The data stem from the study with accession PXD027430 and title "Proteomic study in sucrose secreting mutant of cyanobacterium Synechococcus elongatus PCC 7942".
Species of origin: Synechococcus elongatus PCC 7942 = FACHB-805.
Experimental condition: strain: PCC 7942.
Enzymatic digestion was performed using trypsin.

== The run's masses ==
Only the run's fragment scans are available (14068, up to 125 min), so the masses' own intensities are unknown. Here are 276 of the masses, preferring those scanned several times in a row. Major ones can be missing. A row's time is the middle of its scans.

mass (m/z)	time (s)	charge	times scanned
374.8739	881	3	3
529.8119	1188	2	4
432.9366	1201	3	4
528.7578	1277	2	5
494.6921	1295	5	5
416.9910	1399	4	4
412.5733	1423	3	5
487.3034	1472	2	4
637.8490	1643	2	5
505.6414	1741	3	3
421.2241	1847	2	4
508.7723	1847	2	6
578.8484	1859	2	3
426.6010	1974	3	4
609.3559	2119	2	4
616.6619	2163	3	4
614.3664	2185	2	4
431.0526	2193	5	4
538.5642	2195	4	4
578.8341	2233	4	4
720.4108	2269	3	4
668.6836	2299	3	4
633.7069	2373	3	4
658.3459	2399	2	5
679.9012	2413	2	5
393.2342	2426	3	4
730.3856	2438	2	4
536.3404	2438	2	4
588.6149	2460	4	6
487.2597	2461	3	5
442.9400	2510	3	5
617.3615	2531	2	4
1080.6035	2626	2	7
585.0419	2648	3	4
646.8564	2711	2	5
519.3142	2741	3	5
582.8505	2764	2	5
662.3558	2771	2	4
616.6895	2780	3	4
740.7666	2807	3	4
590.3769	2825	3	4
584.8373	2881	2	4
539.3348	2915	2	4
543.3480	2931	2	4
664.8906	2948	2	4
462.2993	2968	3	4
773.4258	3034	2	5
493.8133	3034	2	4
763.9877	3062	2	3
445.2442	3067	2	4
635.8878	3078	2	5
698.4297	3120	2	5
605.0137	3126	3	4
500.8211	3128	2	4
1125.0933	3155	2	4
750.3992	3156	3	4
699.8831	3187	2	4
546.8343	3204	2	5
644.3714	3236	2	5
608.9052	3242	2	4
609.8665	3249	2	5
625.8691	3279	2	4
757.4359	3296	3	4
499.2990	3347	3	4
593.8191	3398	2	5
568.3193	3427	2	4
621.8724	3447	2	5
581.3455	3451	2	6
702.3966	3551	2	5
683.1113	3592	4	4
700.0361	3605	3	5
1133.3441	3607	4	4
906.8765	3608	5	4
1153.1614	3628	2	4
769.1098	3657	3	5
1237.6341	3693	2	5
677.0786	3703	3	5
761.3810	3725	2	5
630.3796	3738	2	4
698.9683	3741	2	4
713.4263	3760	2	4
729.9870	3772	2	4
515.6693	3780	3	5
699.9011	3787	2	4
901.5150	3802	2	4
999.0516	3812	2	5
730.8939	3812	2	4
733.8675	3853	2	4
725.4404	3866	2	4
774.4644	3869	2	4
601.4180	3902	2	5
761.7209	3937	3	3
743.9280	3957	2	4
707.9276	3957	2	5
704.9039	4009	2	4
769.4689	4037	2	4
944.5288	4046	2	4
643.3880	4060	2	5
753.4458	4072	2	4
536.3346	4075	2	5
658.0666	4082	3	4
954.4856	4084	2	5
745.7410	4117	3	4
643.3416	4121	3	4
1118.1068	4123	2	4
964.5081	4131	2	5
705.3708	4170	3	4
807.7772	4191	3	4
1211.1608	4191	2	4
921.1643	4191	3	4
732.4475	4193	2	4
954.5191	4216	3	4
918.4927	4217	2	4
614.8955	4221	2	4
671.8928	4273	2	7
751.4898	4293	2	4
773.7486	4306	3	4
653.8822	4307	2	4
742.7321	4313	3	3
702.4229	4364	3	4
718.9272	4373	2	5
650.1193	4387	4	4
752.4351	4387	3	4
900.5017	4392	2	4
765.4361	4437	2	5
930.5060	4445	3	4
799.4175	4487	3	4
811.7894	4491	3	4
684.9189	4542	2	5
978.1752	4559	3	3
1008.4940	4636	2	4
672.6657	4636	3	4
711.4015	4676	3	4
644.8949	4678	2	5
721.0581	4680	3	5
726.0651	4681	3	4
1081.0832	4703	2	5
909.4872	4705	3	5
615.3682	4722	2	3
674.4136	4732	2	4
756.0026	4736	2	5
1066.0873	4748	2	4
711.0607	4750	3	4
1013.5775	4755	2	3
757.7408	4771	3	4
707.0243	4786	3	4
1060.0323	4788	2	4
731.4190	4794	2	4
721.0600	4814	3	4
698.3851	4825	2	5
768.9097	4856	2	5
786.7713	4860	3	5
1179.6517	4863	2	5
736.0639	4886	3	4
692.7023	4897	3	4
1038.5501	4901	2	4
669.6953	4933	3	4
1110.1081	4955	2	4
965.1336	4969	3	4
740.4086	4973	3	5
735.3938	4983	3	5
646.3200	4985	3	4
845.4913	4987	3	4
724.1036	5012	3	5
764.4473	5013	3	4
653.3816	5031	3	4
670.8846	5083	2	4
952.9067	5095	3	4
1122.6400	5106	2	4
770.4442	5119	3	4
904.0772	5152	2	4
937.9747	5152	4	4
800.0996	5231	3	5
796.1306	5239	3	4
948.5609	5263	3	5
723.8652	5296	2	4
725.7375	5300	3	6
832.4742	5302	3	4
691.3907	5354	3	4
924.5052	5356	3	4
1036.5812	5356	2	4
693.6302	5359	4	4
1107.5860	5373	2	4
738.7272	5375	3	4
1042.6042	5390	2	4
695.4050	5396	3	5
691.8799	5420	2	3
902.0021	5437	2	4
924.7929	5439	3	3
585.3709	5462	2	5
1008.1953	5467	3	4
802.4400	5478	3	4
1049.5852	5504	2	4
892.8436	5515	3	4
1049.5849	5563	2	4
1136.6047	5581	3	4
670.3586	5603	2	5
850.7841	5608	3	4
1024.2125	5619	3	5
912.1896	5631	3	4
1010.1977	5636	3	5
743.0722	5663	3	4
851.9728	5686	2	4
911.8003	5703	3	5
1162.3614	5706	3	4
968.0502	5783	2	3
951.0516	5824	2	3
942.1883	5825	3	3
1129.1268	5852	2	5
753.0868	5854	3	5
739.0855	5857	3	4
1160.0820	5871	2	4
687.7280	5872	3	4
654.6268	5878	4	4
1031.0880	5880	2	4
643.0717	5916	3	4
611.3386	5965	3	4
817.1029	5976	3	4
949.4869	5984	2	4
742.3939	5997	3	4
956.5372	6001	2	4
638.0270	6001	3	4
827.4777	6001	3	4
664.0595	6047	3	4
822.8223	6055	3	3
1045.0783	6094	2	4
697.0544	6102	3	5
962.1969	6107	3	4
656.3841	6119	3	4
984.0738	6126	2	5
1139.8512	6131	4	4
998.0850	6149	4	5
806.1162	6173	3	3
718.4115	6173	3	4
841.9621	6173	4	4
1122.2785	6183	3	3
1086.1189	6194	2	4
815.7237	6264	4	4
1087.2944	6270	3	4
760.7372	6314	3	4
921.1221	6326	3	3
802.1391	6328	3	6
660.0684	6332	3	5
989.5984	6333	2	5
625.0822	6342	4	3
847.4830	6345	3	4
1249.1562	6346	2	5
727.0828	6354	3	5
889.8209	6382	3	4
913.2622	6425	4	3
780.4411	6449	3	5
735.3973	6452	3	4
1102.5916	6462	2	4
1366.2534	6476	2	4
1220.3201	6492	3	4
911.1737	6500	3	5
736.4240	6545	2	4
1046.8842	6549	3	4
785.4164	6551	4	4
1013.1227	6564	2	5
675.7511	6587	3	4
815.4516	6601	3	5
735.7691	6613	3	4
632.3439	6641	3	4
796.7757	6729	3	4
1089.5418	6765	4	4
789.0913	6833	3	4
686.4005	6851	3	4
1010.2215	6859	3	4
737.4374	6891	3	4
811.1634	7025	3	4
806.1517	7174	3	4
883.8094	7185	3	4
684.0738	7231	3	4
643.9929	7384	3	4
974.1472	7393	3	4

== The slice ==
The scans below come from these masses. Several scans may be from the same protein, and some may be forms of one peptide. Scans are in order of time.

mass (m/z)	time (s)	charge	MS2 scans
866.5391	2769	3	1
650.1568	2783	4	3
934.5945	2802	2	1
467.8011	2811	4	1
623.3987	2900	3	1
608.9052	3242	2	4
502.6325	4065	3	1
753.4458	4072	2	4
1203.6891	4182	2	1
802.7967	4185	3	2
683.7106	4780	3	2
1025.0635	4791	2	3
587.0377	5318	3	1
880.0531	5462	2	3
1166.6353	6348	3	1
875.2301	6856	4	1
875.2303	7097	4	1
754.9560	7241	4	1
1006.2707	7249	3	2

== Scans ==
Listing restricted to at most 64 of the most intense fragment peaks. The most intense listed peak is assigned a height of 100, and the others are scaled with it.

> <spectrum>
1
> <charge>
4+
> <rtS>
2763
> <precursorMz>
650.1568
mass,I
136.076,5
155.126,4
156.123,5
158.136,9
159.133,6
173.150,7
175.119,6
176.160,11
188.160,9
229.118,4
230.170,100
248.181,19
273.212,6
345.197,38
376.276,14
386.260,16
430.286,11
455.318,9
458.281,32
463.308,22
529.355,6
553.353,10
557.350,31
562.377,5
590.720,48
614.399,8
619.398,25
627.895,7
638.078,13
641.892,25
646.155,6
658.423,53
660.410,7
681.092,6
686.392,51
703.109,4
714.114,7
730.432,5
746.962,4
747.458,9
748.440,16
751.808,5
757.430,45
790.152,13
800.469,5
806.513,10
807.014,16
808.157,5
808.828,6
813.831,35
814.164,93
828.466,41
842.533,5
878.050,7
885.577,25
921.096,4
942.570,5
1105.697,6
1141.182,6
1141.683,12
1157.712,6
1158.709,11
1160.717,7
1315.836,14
Fragment matches:
ion	m/z
y1	376.276
y2	463.308
y3	562.377
y4	619.398
y5	748.440
y6	1105.697
y6++	553.353
y8	1315.836
y8++	658.423
y10++	885.577
y10+++	590.720
y11++	921.096
y11+++	614.399
y12+++	638.078
y13+++	681.092
y14+++	714.114
y15+++	751.808
b1	345.197
b2	458.281
b3	557.350
b4	686.392
b5	757.430
b6	828.466
b8++	641.892
b10++	746.962
b12+++	660.410
y5-H2O	730.432
a2	430.286
a3	529.355
a6	800.469
int(VE)	229.118
int(PK(+229.16))	455.318
tag ion	230.170
Sequence: (+229.16)-DLVEAAPK(+229.16)PIK(+229.16)EGVSK(+229.16), very high

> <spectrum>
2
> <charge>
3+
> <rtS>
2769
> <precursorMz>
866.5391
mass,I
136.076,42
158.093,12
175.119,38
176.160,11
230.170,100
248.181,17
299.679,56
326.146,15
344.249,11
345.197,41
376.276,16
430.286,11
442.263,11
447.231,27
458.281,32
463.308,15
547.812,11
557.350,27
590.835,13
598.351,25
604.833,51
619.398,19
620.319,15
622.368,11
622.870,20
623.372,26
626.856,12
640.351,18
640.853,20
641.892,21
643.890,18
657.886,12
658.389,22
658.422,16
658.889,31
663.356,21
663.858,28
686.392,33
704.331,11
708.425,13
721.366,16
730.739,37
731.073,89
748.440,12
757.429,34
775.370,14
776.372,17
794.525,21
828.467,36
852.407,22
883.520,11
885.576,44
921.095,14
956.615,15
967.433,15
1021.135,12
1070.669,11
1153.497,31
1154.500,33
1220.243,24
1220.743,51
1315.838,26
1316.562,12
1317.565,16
The same neutral mass as scan 1, in a different charge state and at about the same time. Recurring here: that scan's y1, y2, y4, y5, y8, y8++, y10++ and y11++.
Fragment matches:
ion	m/z
y1	376.276
y2	463.308
y4	619.398
y5	748.440
y8	1315.838
y8++	658.422
y10++	885.576
y11++	921.095
y12++	956.615
y13++	1021.135
y14++	1070.669
b1	345.197
b2	458.281
b3	557.350
b4	686.392
b5	757.429
b6	828.467
b8++	641.892
a2	430.286
tag ion	230.170
Sequence: (+229.16)-DLVEAAPK(+229.16)PIK(+229.16)EGVSK(+229.16), very high
Probably co-isolated: (+229.16)-RPDVVSPGGNAYGEDMTATC(+57.02)LR (3+), giving y1 175.119, b3 598.351, y5 620.319, y6 721.366, y7 852.407, b6 883.520, y8 967.433, y10 1153.497, y11 1316.562

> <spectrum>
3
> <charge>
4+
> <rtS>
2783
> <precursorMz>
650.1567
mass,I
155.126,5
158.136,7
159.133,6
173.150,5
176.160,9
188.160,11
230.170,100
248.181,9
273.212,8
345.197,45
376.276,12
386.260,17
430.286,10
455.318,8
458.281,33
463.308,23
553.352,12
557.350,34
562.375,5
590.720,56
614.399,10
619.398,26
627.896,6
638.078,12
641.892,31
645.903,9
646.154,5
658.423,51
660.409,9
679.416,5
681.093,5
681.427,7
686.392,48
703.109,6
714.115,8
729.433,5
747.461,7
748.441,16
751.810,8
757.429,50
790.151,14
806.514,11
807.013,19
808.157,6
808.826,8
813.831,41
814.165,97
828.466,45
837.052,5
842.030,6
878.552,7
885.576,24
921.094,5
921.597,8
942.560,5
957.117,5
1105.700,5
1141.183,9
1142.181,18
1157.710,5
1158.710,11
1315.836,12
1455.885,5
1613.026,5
The same precursor as scan 1 and at about the same time. Recurring here: scan 1's y10++, y10+++, y11++, y11+++, y12+++, y13+++, y14+++ and y15+++.
Fragment matches:
ion	m/z
y1	376.276
y2	463.308
y3	562.375
y4	619.398
y5	748.441
y6	1105.700
y6++	553.352
y8	1315.836
y8++	658.423
y9++	837.052
y10++	885.576
y10+++	590.720
y11++	921.094
y11+++	614.399
y12+++	638.078
y13+++	681.093
y14+++	714.115
y15+++	751.810
b1	345.197
b2	458.281
b3	557.350
b4	686.392
b5	757.429
b6	828.466
b8++	641.892
b12+++	660.409
b13+++	679.416
a2	430.286
a5	729.433
precursor-NH3++++	645.903
int(PK(+229.16))	455.318
tag ion	230.170
precursor-NH3++++ iso1	646.154
y13+++ iso1	681.427
y11++ iso1	921.597
Sequence: (+229.16)-DLVEAAPK(+229.16)PIK(+229.16)EGVSK(+229.16), very high

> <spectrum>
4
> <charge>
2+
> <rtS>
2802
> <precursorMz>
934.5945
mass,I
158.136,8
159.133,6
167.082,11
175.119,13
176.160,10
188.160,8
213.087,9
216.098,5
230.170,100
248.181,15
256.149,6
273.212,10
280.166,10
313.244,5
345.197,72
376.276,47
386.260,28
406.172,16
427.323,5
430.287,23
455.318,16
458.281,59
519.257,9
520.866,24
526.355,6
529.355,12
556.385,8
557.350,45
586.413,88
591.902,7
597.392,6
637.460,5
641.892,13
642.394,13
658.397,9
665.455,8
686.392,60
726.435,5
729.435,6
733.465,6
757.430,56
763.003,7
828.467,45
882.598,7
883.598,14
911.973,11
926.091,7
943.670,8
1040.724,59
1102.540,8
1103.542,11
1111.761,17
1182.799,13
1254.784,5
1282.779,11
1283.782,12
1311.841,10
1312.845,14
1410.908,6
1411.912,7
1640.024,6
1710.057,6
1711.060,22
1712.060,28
Against scan 2, the neutral mass is about 729.42 Da lighter. Shared peaks include that scan's b1, b2, b3, b4, b5, b6, b8++ and y1. Shifted by that mass, divided by the ion's charge: scan 2's y8 to 586.413 (y3 here), y10++ to 520.866 (y5++ here), y11++ to 556.385 (y6++ here), y12++ to 591.902 (y7++ here).
Fragment matches:
ion	m/z
y1	376.276
y3	586.413
y4	943.670
y5	1040.724
y5++	520.866
y6	1111.761
y6++	556.385
y7	1182.799
y7++	591.902
y8	1311.841
y9	1410.908
b1	345.197
b2	458.281
b3	557.350
b4	686.392
b5	757.430
b6	828.467
b8	1282.779
b8++	641.892
a2	430.287
a3	529.355
a4	658.397
a5	729.435
a8	1254.784
precursor-NH3++	926.091
int(PK(+229.16)-CO)	427.323
int(PK(+229.16))	455.318
int(APK(+229.16))	526.355
int(AAPK(+229.16))	597.392
int(PK(+229.16)PI)	665.455
tag ion	230.170
b8++ iso1	642.394
b8 iso1	1283.782
y8 iso1	1312.845
y9 iso1	1411.912
Sequence: (+229.16)-DLVEAAPK(+229.16)PIK(+229.16), very high

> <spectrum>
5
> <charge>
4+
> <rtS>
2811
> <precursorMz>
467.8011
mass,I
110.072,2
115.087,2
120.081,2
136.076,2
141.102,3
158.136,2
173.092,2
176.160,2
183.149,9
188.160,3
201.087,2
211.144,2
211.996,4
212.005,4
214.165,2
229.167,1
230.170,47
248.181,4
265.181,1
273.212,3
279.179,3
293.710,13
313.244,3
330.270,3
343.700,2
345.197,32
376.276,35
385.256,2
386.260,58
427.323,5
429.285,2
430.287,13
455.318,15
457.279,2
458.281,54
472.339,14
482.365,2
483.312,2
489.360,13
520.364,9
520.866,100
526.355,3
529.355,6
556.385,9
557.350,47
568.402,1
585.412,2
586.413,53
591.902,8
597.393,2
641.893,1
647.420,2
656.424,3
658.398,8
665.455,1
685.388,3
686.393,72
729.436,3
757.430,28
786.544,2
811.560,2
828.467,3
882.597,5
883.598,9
Same neutral mass as scan 4, in a different charge state and at about the same time. Recurring here: that scan's b5, b6, b8++, y1, y3, y5++, y6++ and y7++.
Fragment matches:
ion	m/z
y1	376.276
y2	489.360
y3	586.413
y3++	293.710
y4++	472.339
y5++	520.866
y6++	556.385
y7++	591.902
y8++	656.424
b1	345.197
b2	458.281
b3	557.350
b4	686.393
b5	757.430
b6	828.467
b8++	641.893
y3-H2O	568.402
y8-H2O++	647.420
a2	430.287
a3	529.355
a4	658.398
a5	729.436
int(EA-CO)	173.092
int(PI-CO)	183.149
int(EA)	201.087
int(PI)	211.144
int(PK(+229.16)-CO)	427.323
int(PK(+229.16))	455.318
int(APK(+229.16))	526.355
int(AAPK(+229.16))	597.393
int(PK(+229.16)PI)	665.455
tag ion	230.170
Sequence: (+229.16)-DLVEAAPK(+229.16)PIK(+229.16), very high

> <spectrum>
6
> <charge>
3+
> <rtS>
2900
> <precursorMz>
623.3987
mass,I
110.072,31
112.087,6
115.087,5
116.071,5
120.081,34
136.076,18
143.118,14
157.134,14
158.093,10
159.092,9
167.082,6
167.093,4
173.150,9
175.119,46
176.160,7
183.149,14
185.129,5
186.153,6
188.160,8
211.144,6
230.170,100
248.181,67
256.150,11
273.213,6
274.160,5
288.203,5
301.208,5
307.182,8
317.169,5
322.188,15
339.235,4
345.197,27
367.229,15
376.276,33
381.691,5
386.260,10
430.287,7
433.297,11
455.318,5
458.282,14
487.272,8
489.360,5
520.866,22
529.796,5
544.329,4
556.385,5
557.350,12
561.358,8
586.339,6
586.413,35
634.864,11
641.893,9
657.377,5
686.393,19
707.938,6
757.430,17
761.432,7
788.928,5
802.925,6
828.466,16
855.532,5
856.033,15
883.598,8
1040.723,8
The same neutral mass as scan 4, in a different charge state, but 2 min later. Shared peaks include that scan's b5, b6, b8++, y1, y3, y5, y5++ and y6++.
Fragment matches:
ion	m/z
y1	376.276
y2	489.360
y3	586.413
y5	1040.723
y5++	520.866
y6++	556.385
b1	345.197
b2	458.282
b3	557.350
b4	686.393
b5	757.430
b6	828.466
b8++	641.893
a2	430.287
tag ion	230.170
Sequence: (+229.16)-DLVEAAPK(+229.16)PIK(+229.16), very high

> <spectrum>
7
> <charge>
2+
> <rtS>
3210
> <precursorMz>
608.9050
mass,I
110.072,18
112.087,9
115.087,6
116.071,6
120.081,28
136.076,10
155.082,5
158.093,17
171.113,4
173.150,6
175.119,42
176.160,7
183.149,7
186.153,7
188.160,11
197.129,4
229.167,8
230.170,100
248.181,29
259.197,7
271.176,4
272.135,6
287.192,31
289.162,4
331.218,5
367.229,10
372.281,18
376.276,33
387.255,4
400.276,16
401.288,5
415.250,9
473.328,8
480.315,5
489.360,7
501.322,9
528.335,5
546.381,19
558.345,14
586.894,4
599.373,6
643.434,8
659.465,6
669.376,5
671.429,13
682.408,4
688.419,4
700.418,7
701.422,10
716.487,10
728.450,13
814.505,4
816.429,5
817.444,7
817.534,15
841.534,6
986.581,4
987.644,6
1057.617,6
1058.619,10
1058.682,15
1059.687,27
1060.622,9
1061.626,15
Fragment matches:
ion	m/z
y1	376.276
y2	489.360
y3	546.381
y4	659.465
y5	716.487
y6	817.534
b1	287.192
b2	400.276
b3	501.322
b4	558.345
b5	671.429
b6	728.450
b7	841.534
a1	259.197
a2	372.281
a3	473.328
a5	643.434
tag ion	230.170
Sequence: (+229.16)-GITGLGLK(+229.16), very high
Probably co-isolated: (+229.16)-GQIATLLGGR (2+), giving y1 175.119, y3 289.162, b2 415.250, b3 528.335, b4 599.373, b5 700.418

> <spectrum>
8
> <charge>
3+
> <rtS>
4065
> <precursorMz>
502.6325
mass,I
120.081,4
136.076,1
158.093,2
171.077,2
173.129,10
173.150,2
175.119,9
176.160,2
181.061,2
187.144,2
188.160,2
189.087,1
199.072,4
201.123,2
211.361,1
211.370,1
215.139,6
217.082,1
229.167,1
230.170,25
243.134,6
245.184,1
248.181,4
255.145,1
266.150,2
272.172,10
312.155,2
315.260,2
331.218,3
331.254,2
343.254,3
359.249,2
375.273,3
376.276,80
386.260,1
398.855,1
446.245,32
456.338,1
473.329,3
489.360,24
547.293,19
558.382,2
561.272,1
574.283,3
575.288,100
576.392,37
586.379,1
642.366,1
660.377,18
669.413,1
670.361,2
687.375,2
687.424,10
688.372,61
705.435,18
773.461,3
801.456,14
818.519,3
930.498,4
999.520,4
Fragment matches:
ion	m/z
y1	376.276
y2	489.360
y2++	245.184
y3	576.392
y4	705.435
y5	818.519
b1	331.218
b2	446.245
b3	575.288
b4	688.372
b5	801.456
b6	930.498
y1-NH3	359.249
y3-H2O	558.382
y4-H2O	687.424
b4-H2O	670.361
b7-H2O	999.520
a3	547.293
a4	660.377
a5	773.461
int(SL-CO)	173.129
int(ES-CO)	189.087
int(ES-H2O)	199.072
int(SL)	201.123
int(EI-CO)	215.139
int(ES)	217.082
int(EI)	243.134
tag ion	230.170
Sequence: (+229.16)-TDEILESLK(+229.16), very high

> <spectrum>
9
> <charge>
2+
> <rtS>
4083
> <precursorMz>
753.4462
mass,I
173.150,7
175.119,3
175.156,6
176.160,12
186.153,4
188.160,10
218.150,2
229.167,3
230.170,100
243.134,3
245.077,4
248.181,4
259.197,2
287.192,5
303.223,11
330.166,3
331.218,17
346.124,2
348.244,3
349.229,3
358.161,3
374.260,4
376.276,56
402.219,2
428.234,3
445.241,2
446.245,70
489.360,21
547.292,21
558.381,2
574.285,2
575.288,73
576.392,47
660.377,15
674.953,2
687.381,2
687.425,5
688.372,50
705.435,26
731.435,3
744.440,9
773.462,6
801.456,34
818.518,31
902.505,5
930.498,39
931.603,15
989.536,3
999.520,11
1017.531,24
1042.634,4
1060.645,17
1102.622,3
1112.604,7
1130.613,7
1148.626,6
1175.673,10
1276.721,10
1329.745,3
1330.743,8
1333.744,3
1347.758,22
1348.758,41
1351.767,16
Same neutral mass as scan 8, at another charge and at about the same time. Recurring here: that scan's b4, b5, b6, y1, y2, y3, y4 and y5.
Fragment matches:
ion	m/z
y1	376.276
y2	489.360
y3	576.392
y4	705.435
y5	818.518
y6	931.603
y7	1060.645
y8	1175.673
b1	331.218
b2	446.245
b3	575.288
b4	688.372
b5	801.456
b6	930.498
b7	1017.531
b8	1130.613
y3-H2O	558.381
y4-H2O	687.425
y7-H2O	1042.634
b2-H2O	428.234
b7-H2O	999.520
b8-H2O	1112.604
a1	303.223
a3	547.292
a4	660.377
a5	773.462
a6	902.505
a7	989.536
a8	1102.622
precursor-H2O++	744.440
int(EI)	243.134
int(DE)	245.077
int(LES)	330.166
int(DEI)	358.161
tag ion	230.170
Sequence: (+229.16)-TDEILESLK(+229.16), very high

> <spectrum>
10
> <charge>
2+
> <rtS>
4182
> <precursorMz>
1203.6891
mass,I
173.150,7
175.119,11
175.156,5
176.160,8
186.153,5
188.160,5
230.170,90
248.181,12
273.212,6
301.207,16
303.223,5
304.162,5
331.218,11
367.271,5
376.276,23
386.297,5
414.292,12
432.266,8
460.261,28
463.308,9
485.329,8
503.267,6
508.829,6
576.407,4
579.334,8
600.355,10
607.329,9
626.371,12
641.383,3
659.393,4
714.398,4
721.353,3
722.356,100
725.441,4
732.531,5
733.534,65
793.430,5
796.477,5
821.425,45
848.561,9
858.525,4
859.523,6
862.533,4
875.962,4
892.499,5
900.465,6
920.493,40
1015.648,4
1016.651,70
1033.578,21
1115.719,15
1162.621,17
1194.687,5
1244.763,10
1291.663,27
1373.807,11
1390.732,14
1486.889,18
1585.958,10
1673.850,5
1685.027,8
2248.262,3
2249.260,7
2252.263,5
Fragment matches:
ion	m/z
y1	376.276
y2	733.534
y3	848.561
y5	1016.651
y6	1115.719
y7	1244.763
y8	1373.807
y9	1486.889
y10	1585.958
y11	1685.027
b1	331.218
b2	460.261
b3	607.329
b4	722.356
b5	821.425
b6	920.493
b7	1033.578
b8	1162.621
b9	1291.663
b10	1390.732
b13	1673.850
a1	303.223
a2	432.266
a3	579.334
a5	793.430
a6	892.499
precursor-H2O++	1194.687
int(PADK(+229.16))	641.383
tag ion	230.170
Sequence: (+229.16)-TEFDVVLEEVPADK(+229.16)K(+229.16), very high

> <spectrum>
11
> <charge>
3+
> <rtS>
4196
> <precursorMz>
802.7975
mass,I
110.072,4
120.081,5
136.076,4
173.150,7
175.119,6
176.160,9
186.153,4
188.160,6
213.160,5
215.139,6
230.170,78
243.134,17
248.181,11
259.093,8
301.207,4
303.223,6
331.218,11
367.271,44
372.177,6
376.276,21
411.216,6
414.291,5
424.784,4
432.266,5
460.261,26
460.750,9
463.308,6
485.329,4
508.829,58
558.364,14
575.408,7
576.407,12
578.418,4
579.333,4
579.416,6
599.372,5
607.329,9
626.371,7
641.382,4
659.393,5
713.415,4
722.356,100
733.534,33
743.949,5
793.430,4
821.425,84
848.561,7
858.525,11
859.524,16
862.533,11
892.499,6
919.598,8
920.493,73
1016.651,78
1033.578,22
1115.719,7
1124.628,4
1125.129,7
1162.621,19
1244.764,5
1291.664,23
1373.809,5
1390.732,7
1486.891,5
Same neutral mass as scan 10, at another charge and at about the same time. Recurring here: scan 10's y1, y2, y3, y5, y6, y7, y8 and y9.
Fragment matches:
ion	m/z
y1	376.276
y2	733.534
y2++	367.271
y3	848.561
y3++	424.784
y4	919.598
y5	1016.651
y5++	508.829
y6	1115.719
y6++	558.364
y7	1244.764
y8	1373.809
y9	1486.891
y9++	743.949
b1	331.218
b2	460.261
b3	607.329
b4	722.356
b5	821.425
b6	920.493
b7	1033.578
b8	1162.621
b9	1291.664
b10	1390.732
a1	303.223
a2	432.266
a3	579.333
a5	793.430
a6	892.499
int(VL)	213.160
int(LE-CO)	215.139
int(LE)	243.134
int(EE)	259.093
int(LEE)	372.177
int(PADK(+229.16))	641.382
Imm-F	120.081
tag ion	230.170
Sequence: (+229.16)-TEFDVVLEEVPADK(+229.16)K(+229.16), very high

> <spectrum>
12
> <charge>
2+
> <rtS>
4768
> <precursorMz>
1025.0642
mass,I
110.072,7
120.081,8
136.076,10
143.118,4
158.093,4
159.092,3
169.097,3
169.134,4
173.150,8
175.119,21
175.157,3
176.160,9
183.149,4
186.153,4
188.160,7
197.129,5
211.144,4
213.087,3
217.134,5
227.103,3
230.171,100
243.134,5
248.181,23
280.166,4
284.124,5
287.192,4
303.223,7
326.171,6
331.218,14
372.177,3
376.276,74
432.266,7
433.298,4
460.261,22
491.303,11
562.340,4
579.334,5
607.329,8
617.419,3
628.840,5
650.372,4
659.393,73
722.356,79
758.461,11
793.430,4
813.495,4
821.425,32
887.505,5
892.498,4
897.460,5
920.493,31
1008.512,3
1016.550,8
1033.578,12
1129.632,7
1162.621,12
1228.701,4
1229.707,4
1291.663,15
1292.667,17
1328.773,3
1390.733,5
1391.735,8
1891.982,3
Relative to scan 10, this peptide measures about 357.25 Da lighter. The peaks in common include that scan's b4, b5, b6, b7, b8, b9, b10 and y1. Shifted by that mass: that scan's y3 to 491.303 (y2 here), y5 to 659.393 (y4 here), y6 to 758.461 (y5 here), y7 to 887.505 (y6 here), y8 to 1016.550 (y7 here).
Fragment matches:
ion	m/z
y1	376.276
y2	491.303
y3	562.340
y4	659.393
y5	758.461
y6	887.505
y7	1016.550
y8	1129.632
y9	1228.701
b1	331.218
b2	460.261
b3	607.329
b4	722.356
b5	821.425
b6	920.493
b7	1033.578
b8	1162.621
b9	1291.663
b10	1390.733
a1	303.223
a2	432.266
a3	579.334
a5	793.430
a6	892.498
int(PA)	169.097
int(VP-CO)	169.134
int(VP)	197.129
int(LE)	243.134
int(PAD)	284.124
int(EVP)	326.171
int(LEE)	372.177
Imm-F	120.081
tag ion	230.171
y9 iso1	1229.707
b9 iso1	1292.667
b10 iso1	1391.735
Sequence: (+229.16)-TEFDVVLEEVPADK(+229.16), very high

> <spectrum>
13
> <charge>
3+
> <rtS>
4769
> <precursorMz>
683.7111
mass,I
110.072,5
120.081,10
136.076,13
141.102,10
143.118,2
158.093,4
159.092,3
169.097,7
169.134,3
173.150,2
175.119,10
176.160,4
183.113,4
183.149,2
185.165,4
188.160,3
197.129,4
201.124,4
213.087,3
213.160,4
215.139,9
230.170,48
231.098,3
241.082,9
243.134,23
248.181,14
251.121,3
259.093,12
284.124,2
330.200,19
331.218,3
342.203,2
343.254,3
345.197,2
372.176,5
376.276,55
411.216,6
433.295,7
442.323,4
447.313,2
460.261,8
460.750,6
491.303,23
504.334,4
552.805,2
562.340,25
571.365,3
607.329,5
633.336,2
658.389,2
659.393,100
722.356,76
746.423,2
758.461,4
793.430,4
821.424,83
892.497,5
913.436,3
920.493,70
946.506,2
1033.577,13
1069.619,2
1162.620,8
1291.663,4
The same neutral mass as scan 12, at another charge and at about the same time. Recurring here: scan 12's b7, b8, b9, y1, y2, y3, y4 and y5.
Fragment matches:
ion	m/z
y1	376.276
y2	491.303
y3	562.340
y4	659.393
y4++	330.200
y5	758.461
b1	331.218
b2	460.261
b3	607.329
b4	722.356
b5	821.424
b6	920.493
b7	1033.577
b8	1162.620
b9	1291.663
a5	793.430
a6	892.497
int(PA-CO)	141.102
int(PA)	169.097
int(VP-CO)	169.134
int(VL-CO)	185.165
int(VP)	197.129
int(VL)	213.160
int(LE-CO)	215.139
int(EE-CO)	231.098
int(EE-H2O)	241.082
int(LE)	243.134
int(EE)	259.093
int(PAD)	284.124
int(VLE)	342.203
int(LEE)	372.176
Imm-F	120.081
tag ion	230.170
Sequence: (+229.16)-TEFDVVLEEVPADK(+229.16), very high

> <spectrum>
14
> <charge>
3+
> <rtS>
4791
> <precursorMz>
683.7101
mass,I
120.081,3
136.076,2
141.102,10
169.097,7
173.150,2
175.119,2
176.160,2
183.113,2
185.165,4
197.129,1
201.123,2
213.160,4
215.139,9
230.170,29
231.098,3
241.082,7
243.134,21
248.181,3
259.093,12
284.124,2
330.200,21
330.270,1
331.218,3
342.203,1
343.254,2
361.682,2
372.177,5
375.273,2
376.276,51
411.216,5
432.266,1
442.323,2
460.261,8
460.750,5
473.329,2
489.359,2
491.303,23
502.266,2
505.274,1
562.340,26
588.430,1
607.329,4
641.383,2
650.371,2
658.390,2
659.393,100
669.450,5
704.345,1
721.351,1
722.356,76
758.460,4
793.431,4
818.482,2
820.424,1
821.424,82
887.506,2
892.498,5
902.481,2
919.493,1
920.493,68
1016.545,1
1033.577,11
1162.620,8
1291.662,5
The same precursor as scan 13 and at about the same time. Shared peaks include that scan's b8, b9, y1, y2, y3, y4, y4++ and y5.
Fragment matches:
ion	m/z
y1	376.276
y2	491.303
y3	562.340
y4	659.393
y4++	330.200
y5	758.460
y6	887.506
y7	1016.545
b1	331.218
b2	460.261
b3	607.329
b4	722.356
b5	821.424
b6	920.493
b7	1033.577
b8	1162.620
b9	1291.662
y4-H2O	641.383
b4-H2O	704.345
b6-H2O	902.481
a2	432.266
a5	793.431
a6	892.498
int(PA-CO)	141.102
int(PA)	169.097
int(VL-CO)	185.165
int(VP)	197.129
int(VL)	213.160
int(LE-CO)	215.139
int(EE-CO)	231.098
int(EE-H2O)	241.082
int(LE)	243.134
int(EE)	259.093
int(PAD)	284.124
int(VLE)	342.203
int(LEE)	372.177
Imm-F	120.081
tag ion	230.170
Sequence: (+229.16)-TEFDVVLEEVPADK(+229.16), very high

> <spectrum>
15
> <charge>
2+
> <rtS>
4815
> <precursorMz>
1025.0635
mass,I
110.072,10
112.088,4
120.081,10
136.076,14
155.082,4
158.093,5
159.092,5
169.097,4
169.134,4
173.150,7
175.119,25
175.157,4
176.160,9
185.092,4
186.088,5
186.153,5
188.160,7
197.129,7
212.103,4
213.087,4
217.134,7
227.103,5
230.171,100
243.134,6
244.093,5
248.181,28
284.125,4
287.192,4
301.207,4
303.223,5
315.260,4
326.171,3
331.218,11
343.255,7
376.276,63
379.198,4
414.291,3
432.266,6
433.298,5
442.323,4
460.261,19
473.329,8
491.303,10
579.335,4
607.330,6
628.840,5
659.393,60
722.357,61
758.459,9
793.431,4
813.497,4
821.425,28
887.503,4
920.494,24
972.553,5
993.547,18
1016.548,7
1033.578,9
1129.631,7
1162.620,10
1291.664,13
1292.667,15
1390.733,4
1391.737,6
The same neutral mass as scan 13, at another charge. Recurring here: scan 13's b6, b7, b8, b9, y1, y2, y4 and y5.
Fragment matches:
ion	m/z
y1	376.276
y2	491.303
y4	659.393
y5	758.459
y6	887.503
y7	1016.548
y8	1129.631
b1	331.218
b2	460.261
b3	607.330
b4	722.357
b5	821.425
b6	920.494
b7	1033.578
b8	1162.620
b9	1291.664
b10	1390.733
a1	303.223
a2	432.266
a3	579.335
a5	793.431
int(PA)	169.097
int(VP-CO)	169.134
int(VP)	197.129
int(LE)	243.134
int(PAD)	284.125
int(EVP)	326.171
Imm-F	120.081
tag ion	230.171
b9 iso1	1292.667
b10 iso1	1391.737
Sequence: (+229.16)-TEFDVVLEEVPADK(+229.16), very high

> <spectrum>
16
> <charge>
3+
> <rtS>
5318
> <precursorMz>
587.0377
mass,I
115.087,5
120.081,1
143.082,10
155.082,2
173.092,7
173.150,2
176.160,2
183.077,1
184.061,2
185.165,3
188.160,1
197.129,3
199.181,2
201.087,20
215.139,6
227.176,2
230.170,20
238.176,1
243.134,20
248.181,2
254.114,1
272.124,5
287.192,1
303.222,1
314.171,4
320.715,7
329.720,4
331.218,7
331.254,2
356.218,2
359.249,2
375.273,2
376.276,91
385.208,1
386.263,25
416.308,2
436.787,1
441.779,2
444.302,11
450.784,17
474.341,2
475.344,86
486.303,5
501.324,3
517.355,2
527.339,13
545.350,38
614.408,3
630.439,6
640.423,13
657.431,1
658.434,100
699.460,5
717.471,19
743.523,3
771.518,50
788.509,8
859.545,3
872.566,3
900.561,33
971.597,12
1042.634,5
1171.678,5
Fragment matches:
ion	m/z
y1	376.276
y2	475.344
y2++	238.176
y4	717.471
y5	788.509
y6	859.545
b1	331.218
b2	444.302
b3	545.350
b4	658.434
b5	771.518
b6	900.561
b7	971.597
b8	1042.634
b9	1171.678
y1-NH3	359.249
y4-H2O	699.460
b3-H2O	527.339
b4-H2O	640.423
a1	303.222
a2	416.308
a3	517.355
a4	630.439
a5	743.523
a6	872.566
int(AA-CO)	115.087
int(AA)	143.082
int(EA-CO)	173.092
int(EA-H2O)	183.077
int(LT-H2O)	197.129
int(LL-CO)	199.181
int(EA)	201.087
int(LT)	215.139
int(LL)	227.176
int(LE)	243.134
int(EAA-H2O)	254.114
int(EAA)	272.124
int(LEA)	314.171
int(LLE)	356.218
int(LEAA)	385.208
tag ion	230.170
Sequence: (+229.16)-TLTLLEAAELVK(+229.16), very high

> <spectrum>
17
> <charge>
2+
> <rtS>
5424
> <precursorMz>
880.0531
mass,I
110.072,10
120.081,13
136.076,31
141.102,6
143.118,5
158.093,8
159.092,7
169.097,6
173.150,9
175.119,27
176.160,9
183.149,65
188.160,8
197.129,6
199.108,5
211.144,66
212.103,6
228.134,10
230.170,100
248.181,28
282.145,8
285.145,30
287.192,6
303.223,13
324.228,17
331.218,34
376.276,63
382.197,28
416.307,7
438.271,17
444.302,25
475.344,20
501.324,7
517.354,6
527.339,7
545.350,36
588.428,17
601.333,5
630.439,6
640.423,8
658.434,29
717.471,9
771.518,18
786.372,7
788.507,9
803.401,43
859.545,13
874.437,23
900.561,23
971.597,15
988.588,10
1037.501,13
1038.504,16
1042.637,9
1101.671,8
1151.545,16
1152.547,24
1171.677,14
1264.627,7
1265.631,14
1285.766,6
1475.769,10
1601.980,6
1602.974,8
Same neutral mass as scan 16, in a different charge state, but 2 min later. Shared peaks include that scan's b7, b8, b9, y1, y2, y4, y5 and y6.
Fragment matches:
ion	m/z
y1	376.276
y2	475.344
y3	588.428
y4	717.471
y5	788.507
y6	859.545
y7	988.588
y8	1101.671
b1	331.218
b2	444.302
b3	545.350
b4	658.434
b5	771.518
b6	900.561
b7	971.597
b8	1042.637
b9	1171.677
b3-H2O	527.339
b4-H2O	640.423
a1	303.223
a2	416.307
a3	517.354
a4	630.439
tag ion	230.170
Sequence: (+229.16)-TLTLLEAAELVK(+229.16), very high

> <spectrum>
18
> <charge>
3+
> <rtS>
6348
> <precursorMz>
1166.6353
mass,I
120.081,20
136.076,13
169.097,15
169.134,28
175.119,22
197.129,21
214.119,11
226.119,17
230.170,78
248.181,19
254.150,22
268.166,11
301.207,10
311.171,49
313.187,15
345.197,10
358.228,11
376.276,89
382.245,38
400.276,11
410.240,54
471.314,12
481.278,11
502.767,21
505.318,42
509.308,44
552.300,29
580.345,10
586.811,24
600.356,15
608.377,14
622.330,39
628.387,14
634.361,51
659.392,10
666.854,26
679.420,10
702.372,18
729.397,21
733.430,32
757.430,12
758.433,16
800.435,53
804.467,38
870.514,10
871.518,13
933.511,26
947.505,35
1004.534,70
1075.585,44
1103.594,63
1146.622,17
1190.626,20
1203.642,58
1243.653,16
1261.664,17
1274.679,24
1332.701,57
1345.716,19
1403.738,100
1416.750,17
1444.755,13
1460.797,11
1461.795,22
Fragment matches:
ion	m/z
y1	376.276
y2	505.318
y3	634.361
y4	733.430
y5	804.467
y6	933.511
y8	1075.585
y9	1146.622
y10	1203.642
y11	1274.679
y12	1345.716
y13	1416.750
b1	358.228
b2	471.314
b3	600.356
b4	729.397
b5	800.435
b6	947.505
b7	1004.534
b8	1103.594
b9	1190.626
b10	1261.664
b11	1332.701
b12	1403.738
b10-H2O	1243.653
int(AP)	169.097
int(PV-CO)	169.134
int(PV)	197.129
int(AAA)	214.119
int(PVG)	254.150
int(APV)	268.166
int(AAAP)	311.171
int(VGGV)	313.187
int(PVGGV)	410.240
int(PVGGVV)	509.308
Imm-F	120.081
tag ion	230.170
Sequence: (+229.16)-QIEEAFGVSAAAPVGGVVVAAAAGAAAEAVEEK(+229.16), very high

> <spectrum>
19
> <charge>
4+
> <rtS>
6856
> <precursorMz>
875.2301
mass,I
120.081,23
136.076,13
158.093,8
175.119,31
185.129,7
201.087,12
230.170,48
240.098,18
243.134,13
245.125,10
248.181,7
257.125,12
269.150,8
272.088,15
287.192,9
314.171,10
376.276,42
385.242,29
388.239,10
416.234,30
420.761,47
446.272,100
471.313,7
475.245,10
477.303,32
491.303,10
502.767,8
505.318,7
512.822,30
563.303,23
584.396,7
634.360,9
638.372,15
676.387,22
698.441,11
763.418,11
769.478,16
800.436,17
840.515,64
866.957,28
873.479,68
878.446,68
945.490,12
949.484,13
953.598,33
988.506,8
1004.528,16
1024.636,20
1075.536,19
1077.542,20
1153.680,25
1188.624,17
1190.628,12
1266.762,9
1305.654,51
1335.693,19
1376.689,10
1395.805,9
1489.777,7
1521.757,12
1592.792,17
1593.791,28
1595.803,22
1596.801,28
Same neutral mass as scan 18, in a different charge state, but 8 min later. The peaks in common include that scan's b2, b5, b7, b9, y1, y2 and y3.
Fragment matches:
ion	m/z
y1	376.276
y2	505.318
y3	634.360
b2	471.313
b5	800.436
b7	1004.528
b9	1190.628
Imm-F	120.081
tag ion	230.170
Sequence: (+229.16)-QIEEAFGVSAAAPVGGVVVAAAAGAAAEAVEEK(+229.16), low
Probably co-isolated: (+229.16)-GEFLSDAQLDALSR (2+), giving y1 175.119, b2 416.234, y4 446.272, b3 563.303, b4 676.387, b5 763.418, y8 873.479, b6 878.446, b7 949.484, y9 988.506, y10 1075.536, b8 1077.542, y11 1188.624, b10 1305.654, y12 1335.693, b11 1376.689, b12 1489.777

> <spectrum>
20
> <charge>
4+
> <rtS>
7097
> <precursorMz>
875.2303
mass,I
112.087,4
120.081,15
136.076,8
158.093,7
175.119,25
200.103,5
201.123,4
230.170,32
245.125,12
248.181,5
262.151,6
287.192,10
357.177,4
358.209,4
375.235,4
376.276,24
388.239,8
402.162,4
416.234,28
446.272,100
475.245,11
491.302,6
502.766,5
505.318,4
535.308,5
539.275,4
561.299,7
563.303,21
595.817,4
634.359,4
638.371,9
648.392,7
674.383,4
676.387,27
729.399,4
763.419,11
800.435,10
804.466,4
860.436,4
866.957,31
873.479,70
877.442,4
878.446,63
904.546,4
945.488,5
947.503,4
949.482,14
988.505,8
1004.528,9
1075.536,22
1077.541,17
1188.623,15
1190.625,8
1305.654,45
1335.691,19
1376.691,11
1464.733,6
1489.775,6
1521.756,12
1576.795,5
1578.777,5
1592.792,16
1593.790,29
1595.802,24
Same neutral mass as scan 18, at another charge, but 12 min later. Recurring here: scan 18's b5, b6, b7, b9, y1, y2, y3 and y5.
Fragment matches:
ion	m/z
y1	376.276
y2	505.318
y3	634.359
y5	804.466
b4	729.399
b5	800.435
b6	947.503
b7	1004.528
b9	1190.625
y4-H2O++	358.209
Imm-F	120.081
tag ion	230.170
Sequence: (+229.16)-QIEEAFGVSAAAPVGGVVVAAAAGAAAEAVEEK(+229.16), high
Probably co-isolated: (+229.16)-GEFLSDAQLDALSR (2+), giving y1 175.119, y2 262.151, y3 375.235, b2 416.234, y4 446.272, y5 561.299, b3 563.303, y6 674.383, b4 676.387, b5 763.419, y8 873.479, b6 878.446, b7 949.482, y9 988.505, y10 1075.536, b8 1077.541, y11 1188.623, b10 1305.654, y12 1335.691, b11 1376.691, y13 1464.733, b12 1489.775, b13 1576.795

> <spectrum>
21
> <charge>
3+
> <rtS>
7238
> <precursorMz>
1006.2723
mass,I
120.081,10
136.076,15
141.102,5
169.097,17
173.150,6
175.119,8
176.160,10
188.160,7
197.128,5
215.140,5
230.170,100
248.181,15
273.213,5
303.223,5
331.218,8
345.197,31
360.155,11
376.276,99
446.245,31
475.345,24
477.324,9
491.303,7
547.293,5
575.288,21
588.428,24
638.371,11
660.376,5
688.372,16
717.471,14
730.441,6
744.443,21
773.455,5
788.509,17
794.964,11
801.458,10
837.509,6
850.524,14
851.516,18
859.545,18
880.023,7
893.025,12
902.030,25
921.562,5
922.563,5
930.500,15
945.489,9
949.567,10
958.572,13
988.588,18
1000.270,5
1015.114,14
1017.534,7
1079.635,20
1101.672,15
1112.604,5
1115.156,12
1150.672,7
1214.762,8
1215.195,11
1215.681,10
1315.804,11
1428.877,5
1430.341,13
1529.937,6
Against scan 17, this peptide measures about 1257.70 Da heavier. The peaks in common include that scan's y1, y2, y3, y4, y5, y6, y7 and y8.
Fragment matches:
ion	m/z
y1	376.276
y2	475.345
y3	588.428
y4	717.471
y5	788.509
y6	859.545
y7	988.588
y8	1101.672
y9	1214.762
y10	1315.804
y11	1428.877
y12	1529.937
b1	331.218
b2	446.245
b3	575.288
b4	688.372
b5	801.458
b6	930.500
b7	1017.534
b9++	744.443
b10++	794.964
b12++	902.030
b13++	958.572
b14++	1015.114
b15++	1079.635
b16++	1115.156
b17++	1150.672
b18++	1215.195
b8-H2O	1112.604
b12-H2O++	893.025
b13-H2O++	949.567
a1	303.223
a3	547.293
a4	660.376
precursor-H2O+++	1000.270
int(TL-H2O)	197.128
int(TL)	215.140
tag ion	230.170
Sequence: (+229.16)-TDEILESLK(+229.16)TLTLLEAAELVK(+229.16), very high

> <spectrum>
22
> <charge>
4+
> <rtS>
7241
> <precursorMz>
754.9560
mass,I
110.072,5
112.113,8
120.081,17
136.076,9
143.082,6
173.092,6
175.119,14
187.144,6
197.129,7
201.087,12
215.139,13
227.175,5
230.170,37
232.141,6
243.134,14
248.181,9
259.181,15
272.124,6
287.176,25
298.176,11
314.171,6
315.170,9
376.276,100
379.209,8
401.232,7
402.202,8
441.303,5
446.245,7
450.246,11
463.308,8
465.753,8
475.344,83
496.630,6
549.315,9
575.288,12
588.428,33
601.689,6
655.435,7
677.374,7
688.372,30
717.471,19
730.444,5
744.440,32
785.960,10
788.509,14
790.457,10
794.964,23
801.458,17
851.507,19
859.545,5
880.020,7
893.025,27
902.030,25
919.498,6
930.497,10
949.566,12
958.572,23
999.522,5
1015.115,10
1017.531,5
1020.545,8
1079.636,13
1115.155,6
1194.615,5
The same neutral mass as scan 21, in a different charge state and at about the same time. Recurring here: that scan's b15++, b16++, y1, y2, y3, y4, y5 and y6.
Fragment matches:
ion	m/z
y1	376.276
y2	475.344
y3	588.428
y4	717.471
y5	788.509
y6	859.545
b2	446.245
b3	575.288
b4	688.372
b5	801.458
b6	930.497
b7	1017.531
b9++	744.440
b10++	794.964
b11++	851.507
b12++	902.030
b13++	958.572
b14++	1015.115
b15++	1079.636
b16++	1115.155
b7-H2O	999.522
b10-H2O++	785.960
b12-H2O++	893.025
b13-H2O++	949.566
int(AA)	143.082
int(EA-CO)	173.092
int(TL-CO)	187.144
int(TL-H2O)	197.129
int(EA)	201.087
int(TL)	215.139
int(IL)	227.175
int(EI)	243.134
int(EAA)	272.124
int(LEA)	314.171
tag ion	230.170
Sequence: (+229.16)-TDEILESLK(+229.16)TLTLLEAAELVK(+229.16), very high

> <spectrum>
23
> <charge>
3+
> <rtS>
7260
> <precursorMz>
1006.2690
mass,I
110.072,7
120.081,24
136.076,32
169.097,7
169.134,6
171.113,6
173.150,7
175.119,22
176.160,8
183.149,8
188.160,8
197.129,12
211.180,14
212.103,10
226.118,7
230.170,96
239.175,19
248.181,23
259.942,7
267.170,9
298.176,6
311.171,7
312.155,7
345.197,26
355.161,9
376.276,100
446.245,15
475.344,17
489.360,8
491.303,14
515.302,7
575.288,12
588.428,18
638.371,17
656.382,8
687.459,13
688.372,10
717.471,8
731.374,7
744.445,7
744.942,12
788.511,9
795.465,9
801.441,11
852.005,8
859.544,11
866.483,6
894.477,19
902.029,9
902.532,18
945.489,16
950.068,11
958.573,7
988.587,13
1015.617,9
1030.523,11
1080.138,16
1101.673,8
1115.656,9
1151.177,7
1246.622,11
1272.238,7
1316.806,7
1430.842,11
The same neutral mass as scan 22, at another charge and at about the same time. The peaks in common include scan 22's b12++, b13++, y1, y2, y3, y4, y5 and y6.
Fragment matches:
ion	m/z
y1	376.276
y2	475.344
y3	588.428
y4	717.471
y5	788.511
y6	859.544
y7	988.587
y8	1101.673
b2	446.245
b3	575.288
b4	688.372
b9++	744.445
b12++	902.029
b13++	958.573
tag ion	230.170
b9++ iso1	744.942
b12++ iso1	902.532
Sequence: (+229.16)-TDEILESLK(+229.16)TLTLLEAAELVK(+229.16), very high

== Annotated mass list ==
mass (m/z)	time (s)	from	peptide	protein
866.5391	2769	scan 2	(+229.16)-DLVEAAPK(+229.16)PIK(+229.16)EGVSK(+229.16)	rplL
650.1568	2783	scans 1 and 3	(+229.16)-DLVEAAPK(+229.16)PIK(+229.16)EGVSK(+229.16)	rplL
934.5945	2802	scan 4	(+229.16)-DLVEAAPK(+229.16)PIK(+229.16)	rplL
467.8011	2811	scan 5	(+229.16)-DLVEAAPK(+229.16)PIK(+229.16)	rplL
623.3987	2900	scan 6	(+229.16)-DLVEAAPK(+229.16)PIK(+229.16)	rplL
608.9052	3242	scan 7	(+229.16)-GITGLGLK(+229.16)	rplL
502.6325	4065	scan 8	(+229.16)-TDEILESLK(+229.16)	rplL
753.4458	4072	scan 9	(+229.16)-TDEILESLK(+229.16)	rplL
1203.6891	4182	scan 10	(+229.16)-TEFDVVLEEVPADK(+229.16)K(+229.16)	rplL
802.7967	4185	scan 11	(+229.16)-TEFDVVLEEVPADK(+229.16)K(+229.16)	rplL
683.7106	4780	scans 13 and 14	(+229.16)-TEFDVVLEEVPADK(+229.16)	rplL
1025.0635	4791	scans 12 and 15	(+229.16)-TEFDVVLEEVPADK(+229.16)	rplL
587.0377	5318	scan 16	(+229.16)-TLTLLEAAELVK(+229.16)	rplL
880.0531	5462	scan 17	(+229.16)-TLTLLEAAELVK(+229.16)	rplL
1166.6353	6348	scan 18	(+229.16)-QIEEAFGVSAAAPVGGVVVAAAAGAAAEAVEEK(+229.16)	rplL
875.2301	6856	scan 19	(+229.16)-QIEEAFGVSAAAPVGGVVVAAAAGAAAEAVEEK(+229.16) (uncertain)	rplL, if the peptide is right
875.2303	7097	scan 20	(+229.16)-QIEEAFGVSAAAPVGGVVVAAAAGAAAEAVEEK(+229.16)	rplL
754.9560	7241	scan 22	(+229.16)-TDEILESLK(+229.16)TLTLLEAAELVK(+229.16)	rplL
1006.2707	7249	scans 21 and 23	(+229.16)-TDEILESLK(+229.16)TLTLLEAAELVK(+229.16)	rplL

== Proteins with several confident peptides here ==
- Scans 1, 2, 3, 4, 5, 6, 7, 8, 9, 10, 11, 12, 13, 14, 15, 16, 17, 18, 20, 21, 22 and 23: 9 peptides of Large ribosomal subunit protein bL12 (rplL, Q31QK6). These scans cover residues 5-73, 82-89 and 93-108 of its 128 residues. Scan 19 may belong here too.